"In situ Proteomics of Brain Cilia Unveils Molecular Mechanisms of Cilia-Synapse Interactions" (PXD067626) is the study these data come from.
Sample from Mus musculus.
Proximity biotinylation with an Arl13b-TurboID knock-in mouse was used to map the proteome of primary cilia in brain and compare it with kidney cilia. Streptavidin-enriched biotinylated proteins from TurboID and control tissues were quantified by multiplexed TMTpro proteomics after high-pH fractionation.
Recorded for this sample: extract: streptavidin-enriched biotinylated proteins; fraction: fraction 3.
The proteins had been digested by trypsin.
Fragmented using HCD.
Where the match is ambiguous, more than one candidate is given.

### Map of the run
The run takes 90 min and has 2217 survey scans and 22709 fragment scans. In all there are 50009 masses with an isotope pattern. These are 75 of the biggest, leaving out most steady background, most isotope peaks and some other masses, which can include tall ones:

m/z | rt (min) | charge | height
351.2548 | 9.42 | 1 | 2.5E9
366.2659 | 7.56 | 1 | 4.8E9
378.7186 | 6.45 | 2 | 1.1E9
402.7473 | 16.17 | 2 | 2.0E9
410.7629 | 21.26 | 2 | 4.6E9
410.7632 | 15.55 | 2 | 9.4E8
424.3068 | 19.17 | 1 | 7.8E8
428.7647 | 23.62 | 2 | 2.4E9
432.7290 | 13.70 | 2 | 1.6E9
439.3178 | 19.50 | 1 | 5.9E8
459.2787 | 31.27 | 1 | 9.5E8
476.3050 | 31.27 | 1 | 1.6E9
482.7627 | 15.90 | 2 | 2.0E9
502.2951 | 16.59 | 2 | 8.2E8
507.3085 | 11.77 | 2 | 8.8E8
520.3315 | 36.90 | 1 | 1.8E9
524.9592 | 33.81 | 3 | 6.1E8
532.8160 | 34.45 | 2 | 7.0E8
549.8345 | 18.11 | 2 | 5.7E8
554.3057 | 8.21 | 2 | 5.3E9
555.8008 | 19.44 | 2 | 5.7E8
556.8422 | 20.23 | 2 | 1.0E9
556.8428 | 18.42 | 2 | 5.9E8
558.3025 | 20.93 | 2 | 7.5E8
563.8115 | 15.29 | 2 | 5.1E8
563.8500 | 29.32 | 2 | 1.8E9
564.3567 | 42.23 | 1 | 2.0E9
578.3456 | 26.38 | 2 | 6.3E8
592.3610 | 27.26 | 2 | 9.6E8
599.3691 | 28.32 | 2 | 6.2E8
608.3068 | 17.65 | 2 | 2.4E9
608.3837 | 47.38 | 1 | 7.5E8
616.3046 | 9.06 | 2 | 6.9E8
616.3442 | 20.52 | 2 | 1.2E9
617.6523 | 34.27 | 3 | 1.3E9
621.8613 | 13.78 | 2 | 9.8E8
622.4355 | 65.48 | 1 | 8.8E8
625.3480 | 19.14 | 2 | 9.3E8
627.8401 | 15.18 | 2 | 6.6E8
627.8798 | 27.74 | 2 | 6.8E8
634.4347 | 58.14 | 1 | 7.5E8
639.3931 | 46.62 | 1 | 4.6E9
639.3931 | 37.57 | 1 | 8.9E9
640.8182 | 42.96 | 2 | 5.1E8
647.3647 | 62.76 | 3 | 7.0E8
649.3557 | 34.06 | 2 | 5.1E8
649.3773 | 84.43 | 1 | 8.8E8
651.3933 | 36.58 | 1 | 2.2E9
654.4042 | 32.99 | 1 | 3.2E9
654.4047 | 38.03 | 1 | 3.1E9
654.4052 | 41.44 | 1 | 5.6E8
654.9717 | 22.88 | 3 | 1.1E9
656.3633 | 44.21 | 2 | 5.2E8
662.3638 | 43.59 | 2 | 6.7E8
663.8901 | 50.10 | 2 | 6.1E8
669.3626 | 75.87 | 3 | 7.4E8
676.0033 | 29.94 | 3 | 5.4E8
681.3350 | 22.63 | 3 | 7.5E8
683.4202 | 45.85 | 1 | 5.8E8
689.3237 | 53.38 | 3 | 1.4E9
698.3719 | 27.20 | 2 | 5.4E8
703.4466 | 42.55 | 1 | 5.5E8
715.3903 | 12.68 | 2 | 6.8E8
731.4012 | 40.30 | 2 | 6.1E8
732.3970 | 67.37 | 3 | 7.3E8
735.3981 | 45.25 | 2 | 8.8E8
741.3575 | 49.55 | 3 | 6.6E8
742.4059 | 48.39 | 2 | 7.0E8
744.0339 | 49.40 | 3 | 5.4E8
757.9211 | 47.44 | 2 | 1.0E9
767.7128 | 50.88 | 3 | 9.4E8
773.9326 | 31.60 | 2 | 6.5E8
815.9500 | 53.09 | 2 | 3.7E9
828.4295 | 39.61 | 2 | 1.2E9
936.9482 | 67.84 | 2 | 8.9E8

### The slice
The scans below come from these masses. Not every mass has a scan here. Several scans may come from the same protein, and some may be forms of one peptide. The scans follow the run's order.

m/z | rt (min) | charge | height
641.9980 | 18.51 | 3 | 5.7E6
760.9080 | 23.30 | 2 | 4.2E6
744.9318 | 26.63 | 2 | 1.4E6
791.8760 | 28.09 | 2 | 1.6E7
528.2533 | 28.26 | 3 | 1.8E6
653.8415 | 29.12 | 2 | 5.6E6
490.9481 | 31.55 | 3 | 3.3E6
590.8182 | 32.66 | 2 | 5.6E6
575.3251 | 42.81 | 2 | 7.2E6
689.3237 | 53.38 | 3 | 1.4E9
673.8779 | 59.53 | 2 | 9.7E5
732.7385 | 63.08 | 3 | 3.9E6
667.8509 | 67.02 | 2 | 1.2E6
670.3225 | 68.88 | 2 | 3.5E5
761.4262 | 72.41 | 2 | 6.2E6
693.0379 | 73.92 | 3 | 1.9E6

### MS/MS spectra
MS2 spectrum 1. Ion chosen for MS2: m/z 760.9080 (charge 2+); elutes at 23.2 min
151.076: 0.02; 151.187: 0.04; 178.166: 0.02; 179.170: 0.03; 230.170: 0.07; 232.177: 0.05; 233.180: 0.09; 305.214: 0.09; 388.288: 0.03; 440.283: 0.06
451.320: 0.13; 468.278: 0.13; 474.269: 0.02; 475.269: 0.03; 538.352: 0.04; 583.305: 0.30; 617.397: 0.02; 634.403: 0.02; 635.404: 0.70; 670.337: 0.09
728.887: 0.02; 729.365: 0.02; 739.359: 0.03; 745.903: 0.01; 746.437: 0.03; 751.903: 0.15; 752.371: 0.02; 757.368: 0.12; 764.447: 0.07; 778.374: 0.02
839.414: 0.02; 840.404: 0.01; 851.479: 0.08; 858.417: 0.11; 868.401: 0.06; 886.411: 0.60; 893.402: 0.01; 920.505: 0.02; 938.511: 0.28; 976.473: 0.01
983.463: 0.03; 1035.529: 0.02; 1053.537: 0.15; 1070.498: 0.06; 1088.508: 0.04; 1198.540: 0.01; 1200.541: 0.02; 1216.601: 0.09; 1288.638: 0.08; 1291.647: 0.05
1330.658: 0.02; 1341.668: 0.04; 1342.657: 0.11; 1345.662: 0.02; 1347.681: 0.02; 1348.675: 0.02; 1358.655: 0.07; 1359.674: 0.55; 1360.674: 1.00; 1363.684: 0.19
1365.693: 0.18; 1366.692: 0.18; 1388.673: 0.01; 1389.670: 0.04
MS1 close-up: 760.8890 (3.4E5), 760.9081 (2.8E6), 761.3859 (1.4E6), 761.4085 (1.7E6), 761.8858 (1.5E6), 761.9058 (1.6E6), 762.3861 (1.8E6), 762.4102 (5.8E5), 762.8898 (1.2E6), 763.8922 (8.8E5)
ID: (tmtpro)-YDSSEPSK(tmtpro)
Confidence: near certain, 99%
Alternatives: -
From: Sacsin (Sacs, Q9JLC8)
Fragment annotation: 305.21: intact tag, 440.28: a1, 451.32: y1, 468.28: b1, 538.35: y2, 583.31: b2, 617.40: y3-18, 635.40: y3, 670.34: b3, 739.36: b4-18, 746.44: y4-18, 751.90: parent-18^2, 757.37: b4, 764.45: y4, 851.48: y5, 858.42: a5, 868.40: b5-18, 886.41: b5, 920.51: y6-18, 938.51: y6, 983.46: b6, 1035.53: y7-18, 1053.54: y7, 1070.50: b7

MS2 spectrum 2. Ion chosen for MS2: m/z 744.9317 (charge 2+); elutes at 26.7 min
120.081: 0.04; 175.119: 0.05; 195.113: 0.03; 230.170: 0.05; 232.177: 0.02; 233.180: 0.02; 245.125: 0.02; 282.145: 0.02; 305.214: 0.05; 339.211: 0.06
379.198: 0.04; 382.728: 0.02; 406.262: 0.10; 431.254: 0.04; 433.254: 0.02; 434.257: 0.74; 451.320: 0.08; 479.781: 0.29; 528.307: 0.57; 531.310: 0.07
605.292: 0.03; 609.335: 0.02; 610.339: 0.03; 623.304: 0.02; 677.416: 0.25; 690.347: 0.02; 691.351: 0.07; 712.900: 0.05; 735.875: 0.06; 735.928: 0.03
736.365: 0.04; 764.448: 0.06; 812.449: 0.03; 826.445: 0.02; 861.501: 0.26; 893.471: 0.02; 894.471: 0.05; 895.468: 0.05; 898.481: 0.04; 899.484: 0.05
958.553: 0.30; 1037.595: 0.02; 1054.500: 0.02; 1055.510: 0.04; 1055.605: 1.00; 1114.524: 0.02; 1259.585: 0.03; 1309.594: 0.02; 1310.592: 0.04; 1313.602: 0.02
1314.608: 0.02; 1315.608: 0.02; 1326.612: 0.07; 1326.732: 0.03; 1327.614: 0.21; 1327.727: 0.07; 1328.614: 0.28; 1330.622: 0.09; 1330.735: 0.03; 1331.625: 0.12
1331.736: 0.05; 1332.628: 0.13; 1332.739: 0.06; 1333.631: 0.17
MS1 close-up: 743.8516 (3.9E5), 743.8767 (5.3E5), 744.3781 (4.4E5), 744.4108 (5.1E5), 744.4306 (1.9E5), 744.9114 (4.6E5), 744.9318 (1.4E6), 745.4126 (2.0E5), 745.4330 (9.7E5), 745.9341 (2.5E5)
ID: (tmtpro)-EPPPSPEK(tmtpro)
Confidence: near certain, 99%
Alternatives: -
From: Microtubule-associated protein 4 (Map4, P27546) (or a close relative)
Fragment annotation: 195.11: int PP, 282.15: int PPS, 305.21: intact tag, 379.20: int PPPS, 382.73: y4^2, 406.26: a1, 431.25: y5^2, 434.26: b1, 451.32: y1, 479.78: y6^2, 528.31: y7^2, 531.31: b2, 605.29: int PPPSPE, 677.42: y3, 735.93: parent-18^2, 764.45: y4, 812.45: b5, 861.50: y5, 958.55: y6, 1037.60: y7-18, 1055.61: y7

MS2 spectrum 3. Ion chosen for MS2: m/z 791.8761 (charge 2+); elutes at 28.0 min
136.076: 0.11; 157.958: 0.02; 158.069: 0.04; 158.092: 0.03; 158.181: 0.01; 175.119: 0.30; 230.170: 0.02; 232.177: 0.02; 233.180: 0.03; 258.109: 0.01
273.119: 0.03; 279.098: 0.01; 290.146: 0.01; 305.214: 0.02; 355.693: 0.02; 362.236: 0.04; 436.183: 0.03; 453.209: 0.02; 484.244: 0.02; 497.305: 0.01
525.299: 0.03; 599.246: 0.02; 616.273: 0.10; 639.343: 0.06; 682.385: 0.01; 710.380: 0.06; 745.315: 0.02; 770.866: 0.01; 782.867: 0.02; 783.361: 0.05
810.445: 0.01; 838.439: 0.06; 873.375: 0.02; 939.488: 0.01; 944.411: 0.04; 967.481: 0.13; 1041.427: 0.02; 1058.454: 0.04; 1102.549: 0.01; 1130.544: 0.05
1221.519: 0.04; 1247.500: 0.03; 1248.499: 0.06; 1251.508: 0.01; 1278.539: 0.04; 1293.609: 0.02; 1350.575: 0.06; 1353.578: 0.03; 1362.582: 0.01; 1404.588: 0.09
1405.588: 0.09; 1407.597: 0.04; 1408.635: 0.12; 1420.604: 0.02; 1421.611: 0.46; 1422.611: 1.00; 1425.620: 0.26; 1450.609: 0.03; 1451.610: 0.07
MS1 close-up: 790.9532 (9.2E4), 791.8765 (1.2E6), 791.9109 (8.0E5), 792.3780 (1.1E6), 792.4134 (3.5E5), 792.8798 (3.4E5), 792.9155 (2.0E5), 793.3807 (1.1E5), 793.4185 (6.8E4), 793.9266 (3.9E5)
ID: (tmtpro)-GYNAQEYYDR
Confidence: near certain, 99%
Alternatives: -
From: Glycogen phosphorylase, muscle form (Pygm, Q9WUB3)
Fragment annotation: 136.08: imm(Y), 158.09: y1-17, 175.12: y1, 273.12: y2-17, 290.15: y2, 305.21: intact tag, 362.24: b1, 436.18: y3-17, 453.21: y3, 497.31: a2, 525.30: b2, 599.25: y4-17, 616.27: y4, 639.34: b3, 682.39: a4, 710.38: b4, 745.32: y5, 782.87: parent-18^2, 783.36: parent-17^2, 810.45: a5, 838.44: b5, 873.38: y6, 939.49: a6, 944.41: y7, 967.48: b6, 1041.43: y8-17, 1058.45: y8, 1102.55: a7, 1130.54: b7, 1221.52: y9, 1293.61: b8, 1408.64: b9

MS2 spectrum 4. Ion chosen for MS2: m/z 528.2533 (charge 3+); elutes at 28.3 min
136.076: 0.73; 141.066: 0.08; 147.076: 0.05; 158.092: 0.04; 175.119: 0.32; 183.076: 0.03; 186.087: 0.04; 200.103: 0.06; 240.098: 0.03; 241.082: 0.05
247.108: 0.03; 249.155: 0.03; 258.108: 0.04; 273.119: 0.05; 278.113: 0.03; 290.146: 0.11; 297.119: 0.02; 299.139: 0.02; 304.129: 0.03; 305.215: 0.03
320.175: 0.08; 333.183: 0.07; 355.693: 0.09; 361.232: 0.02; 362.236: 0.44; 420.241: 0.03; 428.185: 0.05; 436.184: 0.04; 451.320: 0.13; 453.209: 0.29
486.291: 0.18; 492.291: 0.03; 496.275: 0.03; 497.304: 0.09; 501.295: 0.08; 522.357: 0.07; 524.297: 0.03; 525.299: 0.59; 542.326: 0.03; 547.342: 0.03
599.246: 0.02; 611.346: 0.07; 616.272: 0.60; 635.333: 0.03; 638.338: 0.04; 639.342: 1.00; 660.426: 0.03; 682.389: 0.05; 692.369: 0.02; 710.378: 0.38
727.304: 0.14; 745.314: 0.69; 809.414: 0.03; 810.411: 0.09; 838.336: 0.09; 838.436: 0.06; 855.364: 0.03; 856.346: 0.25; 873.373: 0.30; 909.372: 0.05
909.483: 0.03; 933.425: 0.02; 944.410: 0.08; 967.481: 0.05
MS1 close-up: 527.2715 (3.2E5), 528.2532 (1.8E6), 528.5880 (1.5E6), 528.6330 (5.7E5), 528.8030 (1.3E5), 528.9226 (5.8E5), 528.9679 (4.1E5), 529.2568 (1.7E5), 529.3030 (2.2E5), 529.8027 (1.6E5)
Same neutral mass as scan 3, at another charge and at about the same time. Shared peaks include that scan's b6, y1, y2, y3, y4, y5, y6 and y7.
ID: (tmtpro)-GYNAQEYYDR
Confidence: near certain, 99%
Alternatives: -
From: Glycogen phosphorylase, muscle form (Pygm, Q9WUB3)
Fragment annotation: 136.08: imm(Y), 158.09: y1-17, 175.12: y1, 186.09: int NA, 200.10: int AQ, 240.10: int QE-18, 258.11: int QE, 273.12: y2-17, 278.11: int YN, 290.15: y2, 305.22: intact tag, 362.24: b1, 428.19: y6-18^2, 436.18: y3-17, 453.21: y3, 497.30: a2, 525.30: b2, 599.25: y4-17, 611.35: a3, 616.27: y4, 639.34: b3, 692.37: b4-18, 710.38: b4, 727.30: y5-18, 745.31: y5, 838.44: b5, 855.36: y6-18, 856.35: y6-17, 873.37: y6, 944.41: y7, 967.48: b6

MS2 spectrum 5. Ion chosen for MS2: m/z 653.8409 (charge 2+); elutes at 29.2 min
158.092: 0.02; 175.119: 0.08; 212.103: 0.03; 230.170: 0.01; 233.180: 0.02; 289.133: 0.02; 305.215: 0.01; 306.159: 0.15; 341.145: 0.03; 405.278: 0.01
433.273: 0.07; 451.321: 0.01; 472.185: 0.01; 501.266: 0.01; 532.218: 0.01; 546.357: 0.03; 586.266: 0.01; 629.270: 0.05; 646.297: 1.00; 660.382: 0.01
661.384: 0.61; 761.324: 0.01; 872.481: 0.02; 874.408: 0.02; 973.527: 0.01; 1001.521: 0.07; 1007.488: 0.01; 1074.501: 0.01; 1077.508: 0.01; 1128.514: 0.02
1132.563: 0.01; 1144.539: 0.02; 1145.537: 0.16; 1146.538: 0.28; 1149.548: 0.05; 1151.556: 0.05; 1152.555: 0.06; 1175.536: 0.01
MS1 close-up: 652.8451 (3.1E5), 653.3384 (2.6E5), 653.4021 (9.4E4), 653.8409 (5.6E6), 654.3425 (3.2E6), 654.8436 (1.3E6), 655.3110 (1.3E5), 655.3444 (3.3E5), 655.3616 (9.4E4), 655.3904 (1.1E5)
ID: (tmtpro)-QLDPNEMR
Confidence: near certain, 99%
Alternatives: -
From: Sacsin (Sacs, Q9JLC8)
Fragment annotation: 158.09: y1-17, 175.12: y1, 212.10: int PN, 289.13: y2-17, 305.22: intact tag, 306.16: y2, 341.15: int PNE, 405.28: a1, 433.27: b1, 472.19: int PNEM, 532.22: y4-17, 546.36: b2, 629.27: y5-17, 646.30: y5, 661.38: b3, 761.32: y6, 872.48: b5, 874.41: y7, 973.53: a6, 1001.52: b6, 1132.56: b7

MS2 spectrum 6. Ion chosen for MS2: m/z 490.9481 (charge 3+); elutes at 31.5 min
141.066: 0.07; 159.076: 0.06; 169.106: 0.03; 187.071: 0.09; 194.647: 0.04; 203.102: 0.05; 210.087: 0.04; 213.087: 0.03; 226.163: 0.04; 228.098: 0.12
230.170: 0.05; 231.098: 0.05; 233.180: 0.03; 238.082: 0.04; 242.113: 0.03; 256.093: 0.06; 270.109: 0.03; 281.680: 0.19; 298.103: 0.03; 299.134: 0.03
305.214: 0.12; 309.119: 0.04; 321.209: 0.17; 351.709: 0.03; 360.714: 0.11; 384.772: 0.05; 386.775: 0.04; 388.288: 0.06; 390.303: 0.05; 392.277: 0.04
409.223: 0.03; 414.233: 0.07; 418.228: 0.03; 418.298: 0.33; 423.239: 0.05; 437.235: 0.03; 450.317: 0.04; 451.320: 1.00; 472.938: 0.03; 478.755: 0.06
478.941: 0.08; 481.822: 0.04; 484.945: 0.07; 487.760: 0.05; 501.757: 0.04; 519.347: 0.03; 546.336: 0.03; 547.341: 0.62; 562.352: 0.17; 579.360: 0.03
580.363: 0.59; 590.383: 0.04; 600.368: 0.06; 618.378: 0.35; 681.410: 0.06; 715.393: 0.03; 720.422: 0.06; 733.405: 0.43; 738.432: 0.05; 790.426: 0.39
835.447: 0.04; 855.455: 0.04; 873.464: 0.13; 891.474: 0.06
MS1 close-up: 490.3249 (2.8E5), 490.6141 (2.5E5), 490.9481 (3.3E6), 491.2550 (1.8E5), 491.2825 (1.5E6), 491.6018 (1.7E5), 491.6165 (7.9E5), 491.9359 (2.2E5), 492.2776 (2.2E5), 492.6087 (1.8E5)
ID: (tmtpro)-LEADGTEK(tmtpro)
Confidence: near certain, 99%
Alternatives: -
From: Exocyst complex component 2 (Exoc2, Q9D4H1)
Fragment annotation: 141.07: int GT-18, 159.08: int GT, 187.07: int AD, 203.10: int TE-28, 213.09: int TE-18, 226.16: y1^2, 231.10: int TE, 281.68: y2-18^2, 305.21: intact tag, 360.71: y4-18^2, 390.30: a1, 418.23: y5-18^2, 418.30: b1, 451.32: y1, 484.95: parent-18^3, 519.35: a2, 547.34: b2, 562.35: y2-18, 580.36: y2, 590.38: a3, 600.37: b3-18, 618.38: b3, 681.41: y3, 715.39: b4-18, 720.42: y4-18, 733.41: b4, 738.43: y4, 790.43: b5, 835.45: y5-18, 873.46: b6-18, 891.47: b6

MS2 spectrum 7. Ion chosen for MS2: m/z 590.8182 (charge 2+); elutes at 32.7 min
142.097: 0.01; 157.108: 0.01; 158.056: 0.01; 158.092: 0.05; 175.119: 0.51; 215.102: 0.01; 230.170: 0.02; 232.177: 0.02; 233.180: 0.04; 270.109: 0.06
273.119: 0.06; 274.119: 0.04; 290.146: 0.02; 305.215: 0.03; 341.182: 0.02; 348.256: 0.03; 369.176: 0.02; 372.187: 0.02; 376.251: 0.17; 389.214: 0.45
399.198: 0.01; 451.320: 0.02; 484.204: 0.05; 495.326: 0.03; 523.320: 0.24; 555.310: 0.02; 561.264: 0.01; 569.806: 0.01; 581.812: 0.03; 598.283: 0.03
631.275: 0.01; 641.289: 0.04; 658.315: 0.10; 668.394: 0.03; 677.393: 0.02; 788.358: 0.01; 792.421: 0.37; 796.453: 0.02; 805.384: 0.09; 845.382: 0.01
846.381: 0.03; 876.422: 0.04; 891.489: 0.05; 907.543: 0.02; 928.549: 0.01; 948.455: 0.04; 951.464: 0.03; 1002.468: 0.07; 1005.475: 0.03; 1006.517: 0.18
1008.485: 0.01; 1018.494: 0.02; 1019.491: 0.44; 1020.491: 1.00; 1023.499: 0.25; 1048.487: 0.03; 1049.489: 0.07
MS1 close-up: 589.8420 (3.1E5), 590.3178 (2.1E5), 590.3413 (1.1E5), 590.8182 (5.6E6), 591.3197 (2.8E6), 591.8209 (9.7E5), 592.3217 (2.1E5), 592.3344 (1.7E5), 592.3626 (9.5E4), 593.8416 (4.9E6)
ID: (tmtpro)-AFPGDVDR
Confidence: near certain, 99%
Alternatives: -
From: Glycogen phosphorylase, muscle form (Pygm, Q9WUB3)
Fragment annotation: 157.11: y1-18, 158.09: y1-17, 175.12: y1, 215.10: int DV, 270.11: int PGD, 273.12: y2-17, 290.15: y2, 305.22: intact tag, 348.26: a1, 369.18: int PGDV, 372.19: y3-17, 376.25: b1, 389.21: y3, 484.20: int PGDVD, 495.33: a2, 523.32: b2, 561.26: y5, 581.81: parent-18^2, 641.29: y6-17, 658.32: y6, 677.39: b4, 788.36: y7-17, 792.42: b5, 805.38: y7, 891.49: b6, 1006.52: b7

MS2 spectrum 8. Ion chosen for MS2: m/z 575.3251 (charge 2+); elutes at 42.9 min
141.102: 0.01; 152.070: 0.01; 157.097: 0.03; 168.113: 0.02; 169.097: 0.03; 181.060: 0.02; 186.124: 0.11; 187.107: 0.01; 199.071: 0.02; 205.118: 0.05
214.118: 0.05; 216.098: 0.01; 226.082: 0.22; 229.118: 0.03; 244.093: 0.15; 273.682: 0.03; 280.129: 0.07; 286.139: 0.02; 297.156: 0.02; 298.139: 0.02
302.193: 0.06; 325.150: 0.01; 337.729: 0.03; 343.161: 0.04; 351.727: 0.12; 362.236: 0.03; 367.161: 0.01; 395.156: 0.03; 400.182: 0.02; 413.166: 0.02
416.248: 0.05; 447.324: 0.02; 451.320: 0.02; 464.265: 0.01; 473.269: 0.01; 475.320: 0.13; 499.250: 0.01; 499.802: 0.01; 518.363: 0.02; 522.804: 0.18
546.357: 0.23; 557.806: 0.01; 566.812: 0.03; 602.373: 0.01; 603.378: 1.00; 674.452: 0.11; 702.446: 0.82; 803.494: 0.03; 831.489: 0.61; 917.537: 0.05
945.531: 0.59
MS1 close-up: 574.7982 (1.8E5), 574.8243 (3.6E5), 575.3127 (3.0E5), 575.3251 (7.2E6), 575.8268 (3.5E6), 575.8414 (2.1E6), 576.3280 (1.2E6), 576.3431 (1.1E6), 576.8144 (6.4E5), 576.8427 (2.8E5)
ID: (tmtpro)-GLAGVENVS
Confidence: near certain, 99%
Alternatives: -
From: Glycogen phosphorylase, muscle form (Pygm, Q9WUB3)
Fragment annotation: 157.10: int GV, 186.12: int NV-28, 187.11: y2-18, 205.12: y2, 214.12: int NV, 216.10: int EN-28, 226.08: int EN-18, 229.12: int VE, 244.09: int EN, 286.14: int GVE, 325.15: int VEN-18, 343.16: int VEN, 362.24: b1, 400.18: int GVEN, 447.32: a2, 475.32: b2, 518.36: a3, 546.36: b3, 566.81: parent-17^2, 603.38: b4, 674.45: a5, 702.45: b5, 803.49: a6, 831.49: b6, 917.54: a7, 945.53: b7

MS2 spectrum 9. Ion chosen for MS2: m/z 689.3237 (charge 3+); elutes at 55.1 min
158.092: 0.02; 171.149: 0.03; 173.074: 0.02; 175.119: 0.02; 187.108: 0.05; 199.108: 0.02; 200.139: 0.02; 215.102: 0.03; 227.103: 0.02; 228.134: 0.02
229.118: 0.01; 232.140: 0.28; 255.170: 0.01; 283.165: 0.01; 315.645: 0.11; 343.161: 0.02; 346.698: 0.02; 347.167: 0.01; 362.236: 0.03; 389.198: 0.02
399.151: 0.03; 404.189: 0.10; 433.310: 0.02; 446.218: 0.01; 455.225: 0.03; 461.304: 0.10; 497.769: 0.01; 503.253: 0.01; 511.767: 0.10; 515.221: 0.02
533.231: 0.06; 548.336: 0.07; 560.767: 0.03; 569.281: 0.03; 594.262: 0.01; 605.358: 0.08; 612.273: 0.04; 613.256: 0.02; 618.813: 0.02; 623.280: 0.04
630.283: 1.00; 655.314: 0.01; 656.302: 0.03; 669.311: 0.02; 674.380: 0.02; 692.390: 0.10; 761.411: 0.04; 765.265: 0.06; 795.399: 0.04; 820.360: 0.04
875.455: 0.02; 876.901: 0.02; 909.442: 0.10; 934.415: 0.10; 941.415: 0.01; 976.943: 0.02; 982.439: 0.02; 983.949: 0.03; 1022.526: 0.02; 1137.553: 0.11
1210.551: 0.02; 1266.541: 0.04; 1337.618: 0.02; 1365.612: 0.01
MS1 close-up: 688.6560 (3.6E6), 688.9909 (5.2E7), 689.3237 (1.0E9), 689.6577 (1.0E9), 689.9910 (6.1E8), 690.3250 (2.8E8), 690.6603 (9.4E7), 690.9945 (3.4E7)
ID: not identified

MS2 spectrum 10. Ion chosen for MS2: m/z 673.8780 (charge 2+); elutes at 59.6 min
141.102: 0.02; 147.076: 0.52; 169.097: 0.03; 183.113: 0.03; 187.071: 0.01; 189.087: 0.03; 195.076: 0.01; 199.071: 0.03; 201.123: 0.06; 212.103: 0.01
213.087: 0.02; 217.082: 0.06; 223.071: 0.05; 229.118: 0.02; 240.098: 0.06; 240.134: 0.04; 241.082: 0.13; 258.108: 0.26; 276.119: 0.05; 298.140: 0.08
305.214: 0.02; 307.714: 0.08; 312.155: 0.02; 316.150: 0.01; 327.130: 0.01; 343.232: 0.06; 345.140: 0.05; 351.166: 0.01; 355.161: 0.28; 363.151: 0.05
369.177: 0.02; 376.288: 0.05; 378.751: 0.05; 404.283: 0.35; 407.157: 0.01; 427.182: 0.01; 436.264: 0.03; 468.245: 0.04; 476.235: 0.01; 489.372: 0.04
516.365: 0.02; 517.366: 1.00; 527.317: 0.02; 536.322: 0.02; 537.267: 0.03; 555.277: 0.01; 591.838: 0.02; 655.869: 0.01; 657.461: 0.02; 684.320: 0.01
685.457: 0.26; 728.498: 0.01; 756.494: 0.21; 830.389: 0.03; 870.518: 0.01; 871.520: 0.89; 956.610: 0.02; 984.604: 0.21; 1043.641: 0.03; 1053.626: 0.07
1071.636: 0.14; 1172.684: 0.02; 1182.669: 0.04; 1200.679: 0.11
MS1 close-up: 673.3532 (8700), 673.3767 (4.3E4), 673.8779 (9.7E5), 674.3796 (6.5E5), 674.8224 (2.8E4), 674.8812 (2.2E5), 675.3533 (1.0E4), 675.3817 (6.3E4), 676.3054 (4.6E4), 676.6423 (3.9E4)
ID: (tmtpro)-VIPAADLSEQ
Confidence: near certain, 99%
Alternatives: -
From: Glycogen phosphorylase, muscle form (Pygm, Q9WUB3)
Fragment annotation: 141.10: int PA-28, 147.08: y1, 169.10: int PA, 183.11: int LS-18, 187.07: int AD, 189.09: int SE-28, 199.07: int SE-18, 201.12: int LS, 217.08: int SE, 229.12: int DL, 240.13: int PAA, 258.11: y2-18, 276.12: y2, 298.14: int DLS-18, 305.21: intact tag, 316.15: int DLS, 345.14: y3-18, 355.16: int PAAD, 363.15: y3, 376.29: a1, 404.28: b1, 468.25: int PAADL, 476.24: y4, 489.37: a2, 517.37: b2, 555.28: int PAADLS, 657.46: a4, 685.46: b4, 728.50: a5, 756.49: b5, 830.39: y8, 871.52: b6, 956.61: a7, 984.60: b7, 1043.64: a8, 1053.63: b8-18, 1071.64: b8, 1172.68: a9, 1182.67: b9-18, 1200.68: b9

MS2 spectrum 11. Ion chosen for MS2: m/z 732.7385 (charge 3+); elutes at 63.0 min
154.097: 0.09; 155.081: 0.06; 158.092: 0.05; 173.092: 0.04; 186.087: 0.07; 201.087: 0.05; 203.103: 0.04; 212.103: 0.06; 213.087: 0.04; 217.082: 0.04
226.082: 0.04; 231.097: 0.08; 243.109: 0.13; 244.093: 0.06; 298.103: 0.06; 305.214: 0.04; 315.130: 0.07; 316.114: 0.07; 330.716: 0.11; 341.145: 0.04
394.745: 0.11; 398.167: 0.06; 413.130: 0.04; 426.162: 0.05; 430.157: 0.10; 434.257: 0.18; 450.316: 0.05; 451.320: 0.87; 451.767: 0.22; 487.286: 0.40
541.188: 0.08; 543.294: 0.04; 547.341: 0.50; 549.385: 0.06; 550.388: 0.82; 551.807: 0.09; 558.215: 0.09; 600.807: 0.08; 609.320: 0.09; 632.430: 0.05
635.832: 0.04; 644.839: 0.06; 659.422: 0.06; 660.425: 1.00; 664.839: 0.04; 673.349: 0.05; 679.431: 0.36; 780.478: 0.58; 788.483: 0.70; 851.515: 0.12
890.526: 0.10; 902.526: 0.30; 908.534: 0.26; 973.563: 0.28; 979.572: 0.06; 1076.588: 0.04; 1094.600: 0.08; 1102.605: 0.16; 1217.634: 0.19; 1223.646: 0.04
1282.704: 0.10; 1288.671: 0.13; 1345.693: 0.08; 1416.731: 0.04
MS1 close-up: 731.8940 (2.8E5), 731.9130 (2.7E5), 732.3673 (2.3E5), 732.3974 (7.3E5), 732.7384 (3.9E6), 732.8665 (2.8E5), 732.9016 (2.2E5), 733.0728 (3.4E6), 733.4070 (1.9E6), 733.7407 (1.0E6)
ID: (tmtpro)-ELIQNAEDAGATEVK(tmtpro)
Confidence: near certain, 99%
Alternatives: -
From: Sacsin (Sacs, Q9JLC8)
Fragment annotation: 155.08: int AT-18, 158.09: int NA-28, 173.09: int AT, 186.09: int NA, 201.09: int AE, 203.10: int TE-28, 213.09: int TE-18, 231.10: int TE, 243.11: int QN, 244.09: int DAG, 298.10: int AED-18, 305.21: intact tag, 315.13: int NAE, 316.11: int AED, 430.16: int NAED, 434.26: b1, 451.32: y1, 547.34: b2, 550.39: y2, 632.43: a3, 660.43: b3, 679.43: y3, 780.48: y4, 788.48: b4, 851.52: y5, 890.53: y6-18, 902.53: b5, 908.53: y6, 973.56: b6, 979.57: y7, 1076.59: y8-18, 1094.60: y8, 1102.61: b7, 1217.63: b8, 1223.65: y9, 1288.67: b9, 1345.69: b10, 1416.73: b11

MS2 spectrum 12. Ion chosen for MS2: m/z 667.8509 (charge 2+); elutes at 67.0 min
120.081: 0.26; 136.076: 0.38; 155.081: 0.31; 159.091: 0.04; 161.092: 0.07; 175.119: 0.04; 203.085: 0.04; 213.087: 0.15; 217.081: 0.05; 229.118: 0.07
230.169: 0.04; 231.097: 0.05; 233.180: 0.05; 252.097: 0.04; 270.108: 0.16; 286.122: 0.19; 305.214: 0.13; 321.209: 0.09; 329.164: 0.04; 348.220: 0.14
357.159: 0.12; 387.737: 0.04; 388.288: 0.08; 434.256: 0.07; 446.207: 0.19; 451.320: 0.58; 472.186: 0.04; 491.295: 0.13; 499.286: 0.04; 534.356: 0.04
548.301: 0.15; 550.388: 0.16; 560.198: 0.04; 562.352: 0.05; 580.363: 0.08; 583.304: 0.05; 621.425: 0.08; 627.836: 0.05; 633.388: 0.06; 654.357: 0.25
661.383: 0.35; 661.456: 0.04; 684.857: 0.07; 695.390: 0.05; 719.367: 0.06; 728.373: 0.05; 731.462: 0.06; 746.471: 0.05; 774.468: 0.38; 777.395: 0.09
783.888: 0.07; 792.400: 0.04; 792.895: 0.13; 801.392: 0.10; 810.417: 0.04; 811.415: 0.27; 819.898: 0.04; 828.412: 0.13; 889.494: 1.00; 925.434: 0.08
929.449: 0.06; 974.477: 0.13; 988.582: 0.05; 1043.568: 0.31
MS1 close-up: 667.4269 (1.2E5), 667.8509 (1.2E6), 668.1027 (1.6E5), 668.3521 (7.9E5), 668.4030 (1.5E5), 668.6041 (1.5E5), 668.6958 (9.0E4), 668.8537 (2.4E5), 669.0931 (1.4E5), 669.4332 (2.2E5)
ID: (tmtpro)-ENLLDPGMAA
Confidence: near certain, 99%
Alternatives: -
From: Sacsin (Sacs, Q9JLC8)
Fragment annotation: 161.09: y2, 270.11: int DPG, 286.12: int PGM, 305.21: intact tag, 357.16: int PGMA, 434.26: b1, 446.21: y5, 548.30: b2, 633.39: a3, 661.38: b3, 746.47: a4, 774.47: b4, 889.49: b5, 1043.57: b7

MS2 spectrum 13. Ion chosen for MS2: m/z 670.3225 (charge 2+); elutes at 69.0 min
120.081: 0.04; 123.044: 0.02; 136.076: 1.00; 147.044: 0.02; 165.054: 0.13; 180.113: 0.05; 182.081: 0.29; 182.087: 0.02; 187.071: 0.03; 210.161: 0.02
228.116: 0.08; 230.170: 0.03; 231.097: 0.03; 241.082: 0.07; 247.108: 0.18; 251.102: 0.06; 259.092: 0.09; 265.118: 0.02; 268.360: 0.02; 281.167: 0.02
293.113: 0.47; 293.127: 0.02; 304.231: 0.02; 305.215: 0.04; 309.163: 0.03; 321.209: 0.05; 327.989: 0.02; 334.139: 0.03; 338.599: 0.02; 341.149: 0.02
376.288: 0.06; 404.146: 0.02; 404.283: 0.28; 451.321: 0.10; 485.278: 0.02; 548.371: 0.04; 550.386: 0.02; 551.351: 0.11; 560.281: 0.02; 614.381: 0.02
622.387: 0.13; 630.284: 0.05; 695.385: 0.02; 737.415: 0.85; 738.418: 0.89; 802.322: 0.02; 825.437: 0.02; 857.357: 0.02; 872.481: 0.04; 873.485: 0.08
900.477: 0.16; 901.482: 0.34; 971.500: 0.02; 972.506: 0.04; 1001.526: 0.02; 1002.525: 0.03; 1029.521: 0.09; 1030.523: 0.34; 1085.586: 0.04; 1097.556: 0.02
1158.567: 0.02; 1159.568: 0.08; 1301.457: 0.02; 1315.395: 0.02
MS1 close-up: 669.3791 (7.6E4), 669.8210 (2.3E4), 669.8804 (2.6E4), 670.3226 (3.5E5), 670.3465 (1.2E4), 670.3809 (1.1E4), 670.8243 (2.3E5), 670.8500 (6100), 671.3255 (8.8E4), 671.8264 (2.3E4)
ID: (tmtpro)-VFADYEEY
Confidence: near certain, 99%
Alternatives: -
From: Glycogen phosphorylase, muscle form (Pygm, Q9WUB3)
Fragment annotation: 120.08: imm(F), 136.08: imm(Y), 182.08: y1, 187.07: int AD, 231.10: int EE-28, 241.08: int EE-18, 259.09: int EE, 293.11: y2-18, 305.22: intact tag, 334.14: int FAD, 376.29: a1, 404.28: b1, 551.35: b2, 622.39: b3, 737.42: b4, 872.48: a5, 900.48: b5, 1001.53: a6, 1002.53: a6 iso1, 1029.52: b6, 1158.57: b7

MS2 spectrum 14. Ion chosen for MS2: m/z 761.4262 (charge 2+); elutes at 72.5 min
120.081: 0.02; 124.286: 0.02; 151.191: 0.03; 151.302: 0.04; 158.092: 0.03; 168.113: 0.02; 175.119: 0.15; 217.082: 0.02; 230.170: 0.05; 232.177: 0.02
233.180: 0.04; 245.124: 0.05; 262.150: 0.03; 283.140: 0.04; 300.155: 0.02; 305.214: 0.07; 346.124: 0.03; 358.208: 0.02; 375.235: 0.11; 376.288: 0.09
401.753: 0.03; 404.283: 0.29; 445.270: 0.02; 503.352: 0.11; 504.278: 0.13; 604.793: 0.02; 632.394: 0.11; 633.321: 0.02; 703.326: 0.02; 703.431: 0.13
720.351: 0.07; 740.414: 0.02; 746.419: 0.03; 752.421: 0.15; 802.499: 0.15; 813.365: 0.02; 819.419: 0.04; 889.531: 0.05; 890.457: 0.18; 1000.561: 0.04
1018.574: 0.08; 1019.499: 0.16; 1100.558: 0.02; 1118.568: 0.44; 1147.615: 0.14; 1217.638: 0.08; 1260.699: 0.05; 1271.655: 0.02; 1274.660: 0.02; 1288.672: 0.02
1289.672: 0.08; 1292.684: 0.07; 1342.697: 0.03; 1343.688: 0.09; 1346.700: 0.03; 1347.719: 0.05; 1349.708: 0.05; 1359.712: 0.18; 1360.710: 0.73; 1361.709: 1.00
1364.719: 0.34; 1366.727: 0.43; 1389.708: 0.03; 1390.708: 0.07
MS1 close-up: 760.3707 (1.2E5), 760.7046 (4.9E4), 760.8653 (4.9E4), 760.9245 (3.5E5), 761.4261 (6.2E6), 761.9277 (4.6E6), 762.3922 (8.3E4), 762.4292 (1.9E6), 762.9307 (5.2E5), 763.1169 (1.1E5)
ID: (tmtpro)-VVEAVSEELSR
Confidence: near certain, 99%
Alternatives: -
From: Exocyst complex component 2 (Exoc2, Q9D4H1)
Fragment annotation: 158.09: y1-17, 175.12: y1, 217.08: int SE, 245.12: y2-17, 262.15: y2, 300.16: int VEA, 305.21: intact tag, 346.12: int SEE, 358.21: y3-17, 375.24: y3, 376.29: a1, 404.28: b1, 503.35: b2, 504.28: y4, 632.39: b3, 633.32: y5, 703.33: y6-17, 703.43: b4, 720.35: y6, 752.42: parent-18^2, 802.50: b5, 819.42: y7, 889.53: b6, 890.46: y8, 1000.56: b7-18, 1018.57: b7, 1019.50: y9, 1100.56: y10-18, 1118.57: y10, 1147.62: b8, 1260.70: b9

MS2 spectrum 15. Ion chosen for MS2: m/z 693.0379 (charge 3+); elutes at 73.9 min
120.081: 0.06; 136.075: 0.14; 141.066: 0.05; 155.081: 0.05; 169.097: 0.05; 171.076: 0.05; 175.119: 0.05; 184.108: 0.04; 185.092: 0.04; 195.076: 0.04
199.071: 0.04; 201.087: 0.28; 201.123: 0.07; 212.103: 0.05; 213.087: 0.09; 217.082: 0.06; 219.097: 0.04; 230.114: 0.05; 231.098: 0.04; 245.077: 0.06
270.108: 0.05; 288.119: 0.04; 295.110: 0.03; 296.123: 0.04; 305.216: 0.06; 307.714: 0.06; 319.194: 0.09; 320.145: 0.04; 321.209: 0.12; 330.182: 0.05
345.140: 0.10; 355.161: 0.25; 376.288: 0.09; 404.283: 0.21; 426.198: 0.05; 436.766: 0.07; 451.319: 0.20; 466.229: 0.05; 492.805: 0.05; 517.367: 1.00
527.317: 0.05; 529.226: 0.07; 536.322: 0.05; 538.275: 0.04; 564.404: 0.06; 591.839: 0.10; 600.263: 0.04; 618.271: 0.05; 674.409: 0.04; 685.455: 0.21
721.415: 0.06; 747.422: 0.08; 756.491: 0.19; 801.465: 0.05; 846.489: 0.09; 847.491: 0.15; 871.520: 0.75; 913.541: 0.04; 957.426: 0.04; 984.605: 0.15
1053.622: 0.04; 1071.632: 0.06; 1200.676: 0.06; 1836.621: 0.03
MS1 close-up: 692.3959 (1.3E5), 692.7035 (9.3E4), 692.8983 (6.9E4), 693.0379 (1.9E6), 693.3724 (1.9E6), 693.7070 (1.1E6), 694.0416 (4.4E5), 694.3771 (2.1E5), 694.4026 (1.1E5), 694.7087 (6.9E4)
Against scan 10, this peptide measures about 730.35 Da heavier. The peaks in common include that scan's b1, b2, b4, b5, b6, b7, b8 and b9.
ID: (tmtpro)-VIPAADLSEQISTAGTEA
Confidence: near certain, 99%
Alternatives: -
From: Glycogen phosphorylase, muscle form (Pygm, Q9WUB3)
Fragment annotation: 169.10: int PA, 199.07: int SE-18, 201.09: y2-18, 201.12: int LS, 212.10: int TAG-18, 213.09: int TE-18, 217.08: int SE, 219.10: y2, 230.11: int TAG, 231.10: int TE, 270.11: int GTE-18, 288.12: int GTE, 305.22: intact tag, 320.15: y3, 345.14: int SEQ, 355.16: int PAAD, 376.29: a1, 404.28: b1, 517.37: b2, 618.27: y7-18, 685.46: b4, 756.49: b5, 871.52: b6, 984.61: b7, 1053.62: b8-18, 1071.63: b8, 1200.68: b9

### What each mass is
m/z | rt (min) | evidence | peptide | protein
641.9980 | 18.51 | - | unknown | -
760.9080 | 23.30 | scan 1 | (tmtpro)-YDSSEPSK(tmtpro) | Sacs
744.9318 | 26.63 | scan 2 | (tmtpro)-EPPPSPEK(tmtpro) | Map4 (or a close relative)
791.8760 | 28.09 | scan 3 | (tmtpro)-GYNAQEYYDR | Pygm
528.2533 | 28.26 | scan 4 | (tmtpro)-GYNAQEYYDR | Pygm
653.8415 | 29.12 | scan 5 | (tmtpro)-QLDPNEMR | Sacs
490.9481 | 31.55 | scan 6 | (tmtpro)-LEADGTEK(tmtpro) | Exoc2
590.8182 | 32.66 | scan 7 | (tmtpro)-AFPGDVDR | Pygm
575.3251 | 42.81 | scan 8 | (tmtpro)-GLAGVENVS | Pygm
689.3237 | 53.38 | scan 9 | unknown | -
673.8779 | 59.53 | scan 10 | (tmtpro)-VIPAADLSEQ | Pygm
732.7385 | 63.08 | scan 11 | (tmtpro)-ELIQNAEDAGATEVK(tmtpro) | Sacs
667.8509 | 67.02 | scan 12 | (tmtpro)-ENLLDPGMAA | Sacs
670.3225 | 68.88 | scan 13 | (tmtpro)-VFADYEEY | Pygm
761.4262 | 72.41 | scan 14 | (tmtpro)-VVEAVSEELSR | Exoc2
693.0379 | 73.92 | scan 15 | (tmtpro)-VIPAADLSEQISTAGTEA | Pygm

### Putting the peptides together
- Scans 1, 5, 11 and 12: 4 peptides of Sacsin (Sacs, Q9JLC8). These scans cover residues 116-130, 1509-1518, 3870-3877 and 4145-4152 of its 4582 residues.
- Scans 3, 4, 7, 8, 10, 13 and 15: 6 peptides of Glycogen phosphorylase, muscle form (Pygm, Q9WUB3). These scans cover residues 18-26, 418-425, 657-674, 726-735 and 774-781 of its 842 residues.
- Scans 6 and 14: 2 peptides of Exocyst complex component 2 (Exoc2, Q9D4H1). These scans cover residues 226-233 and 828-838 of its 924 residues.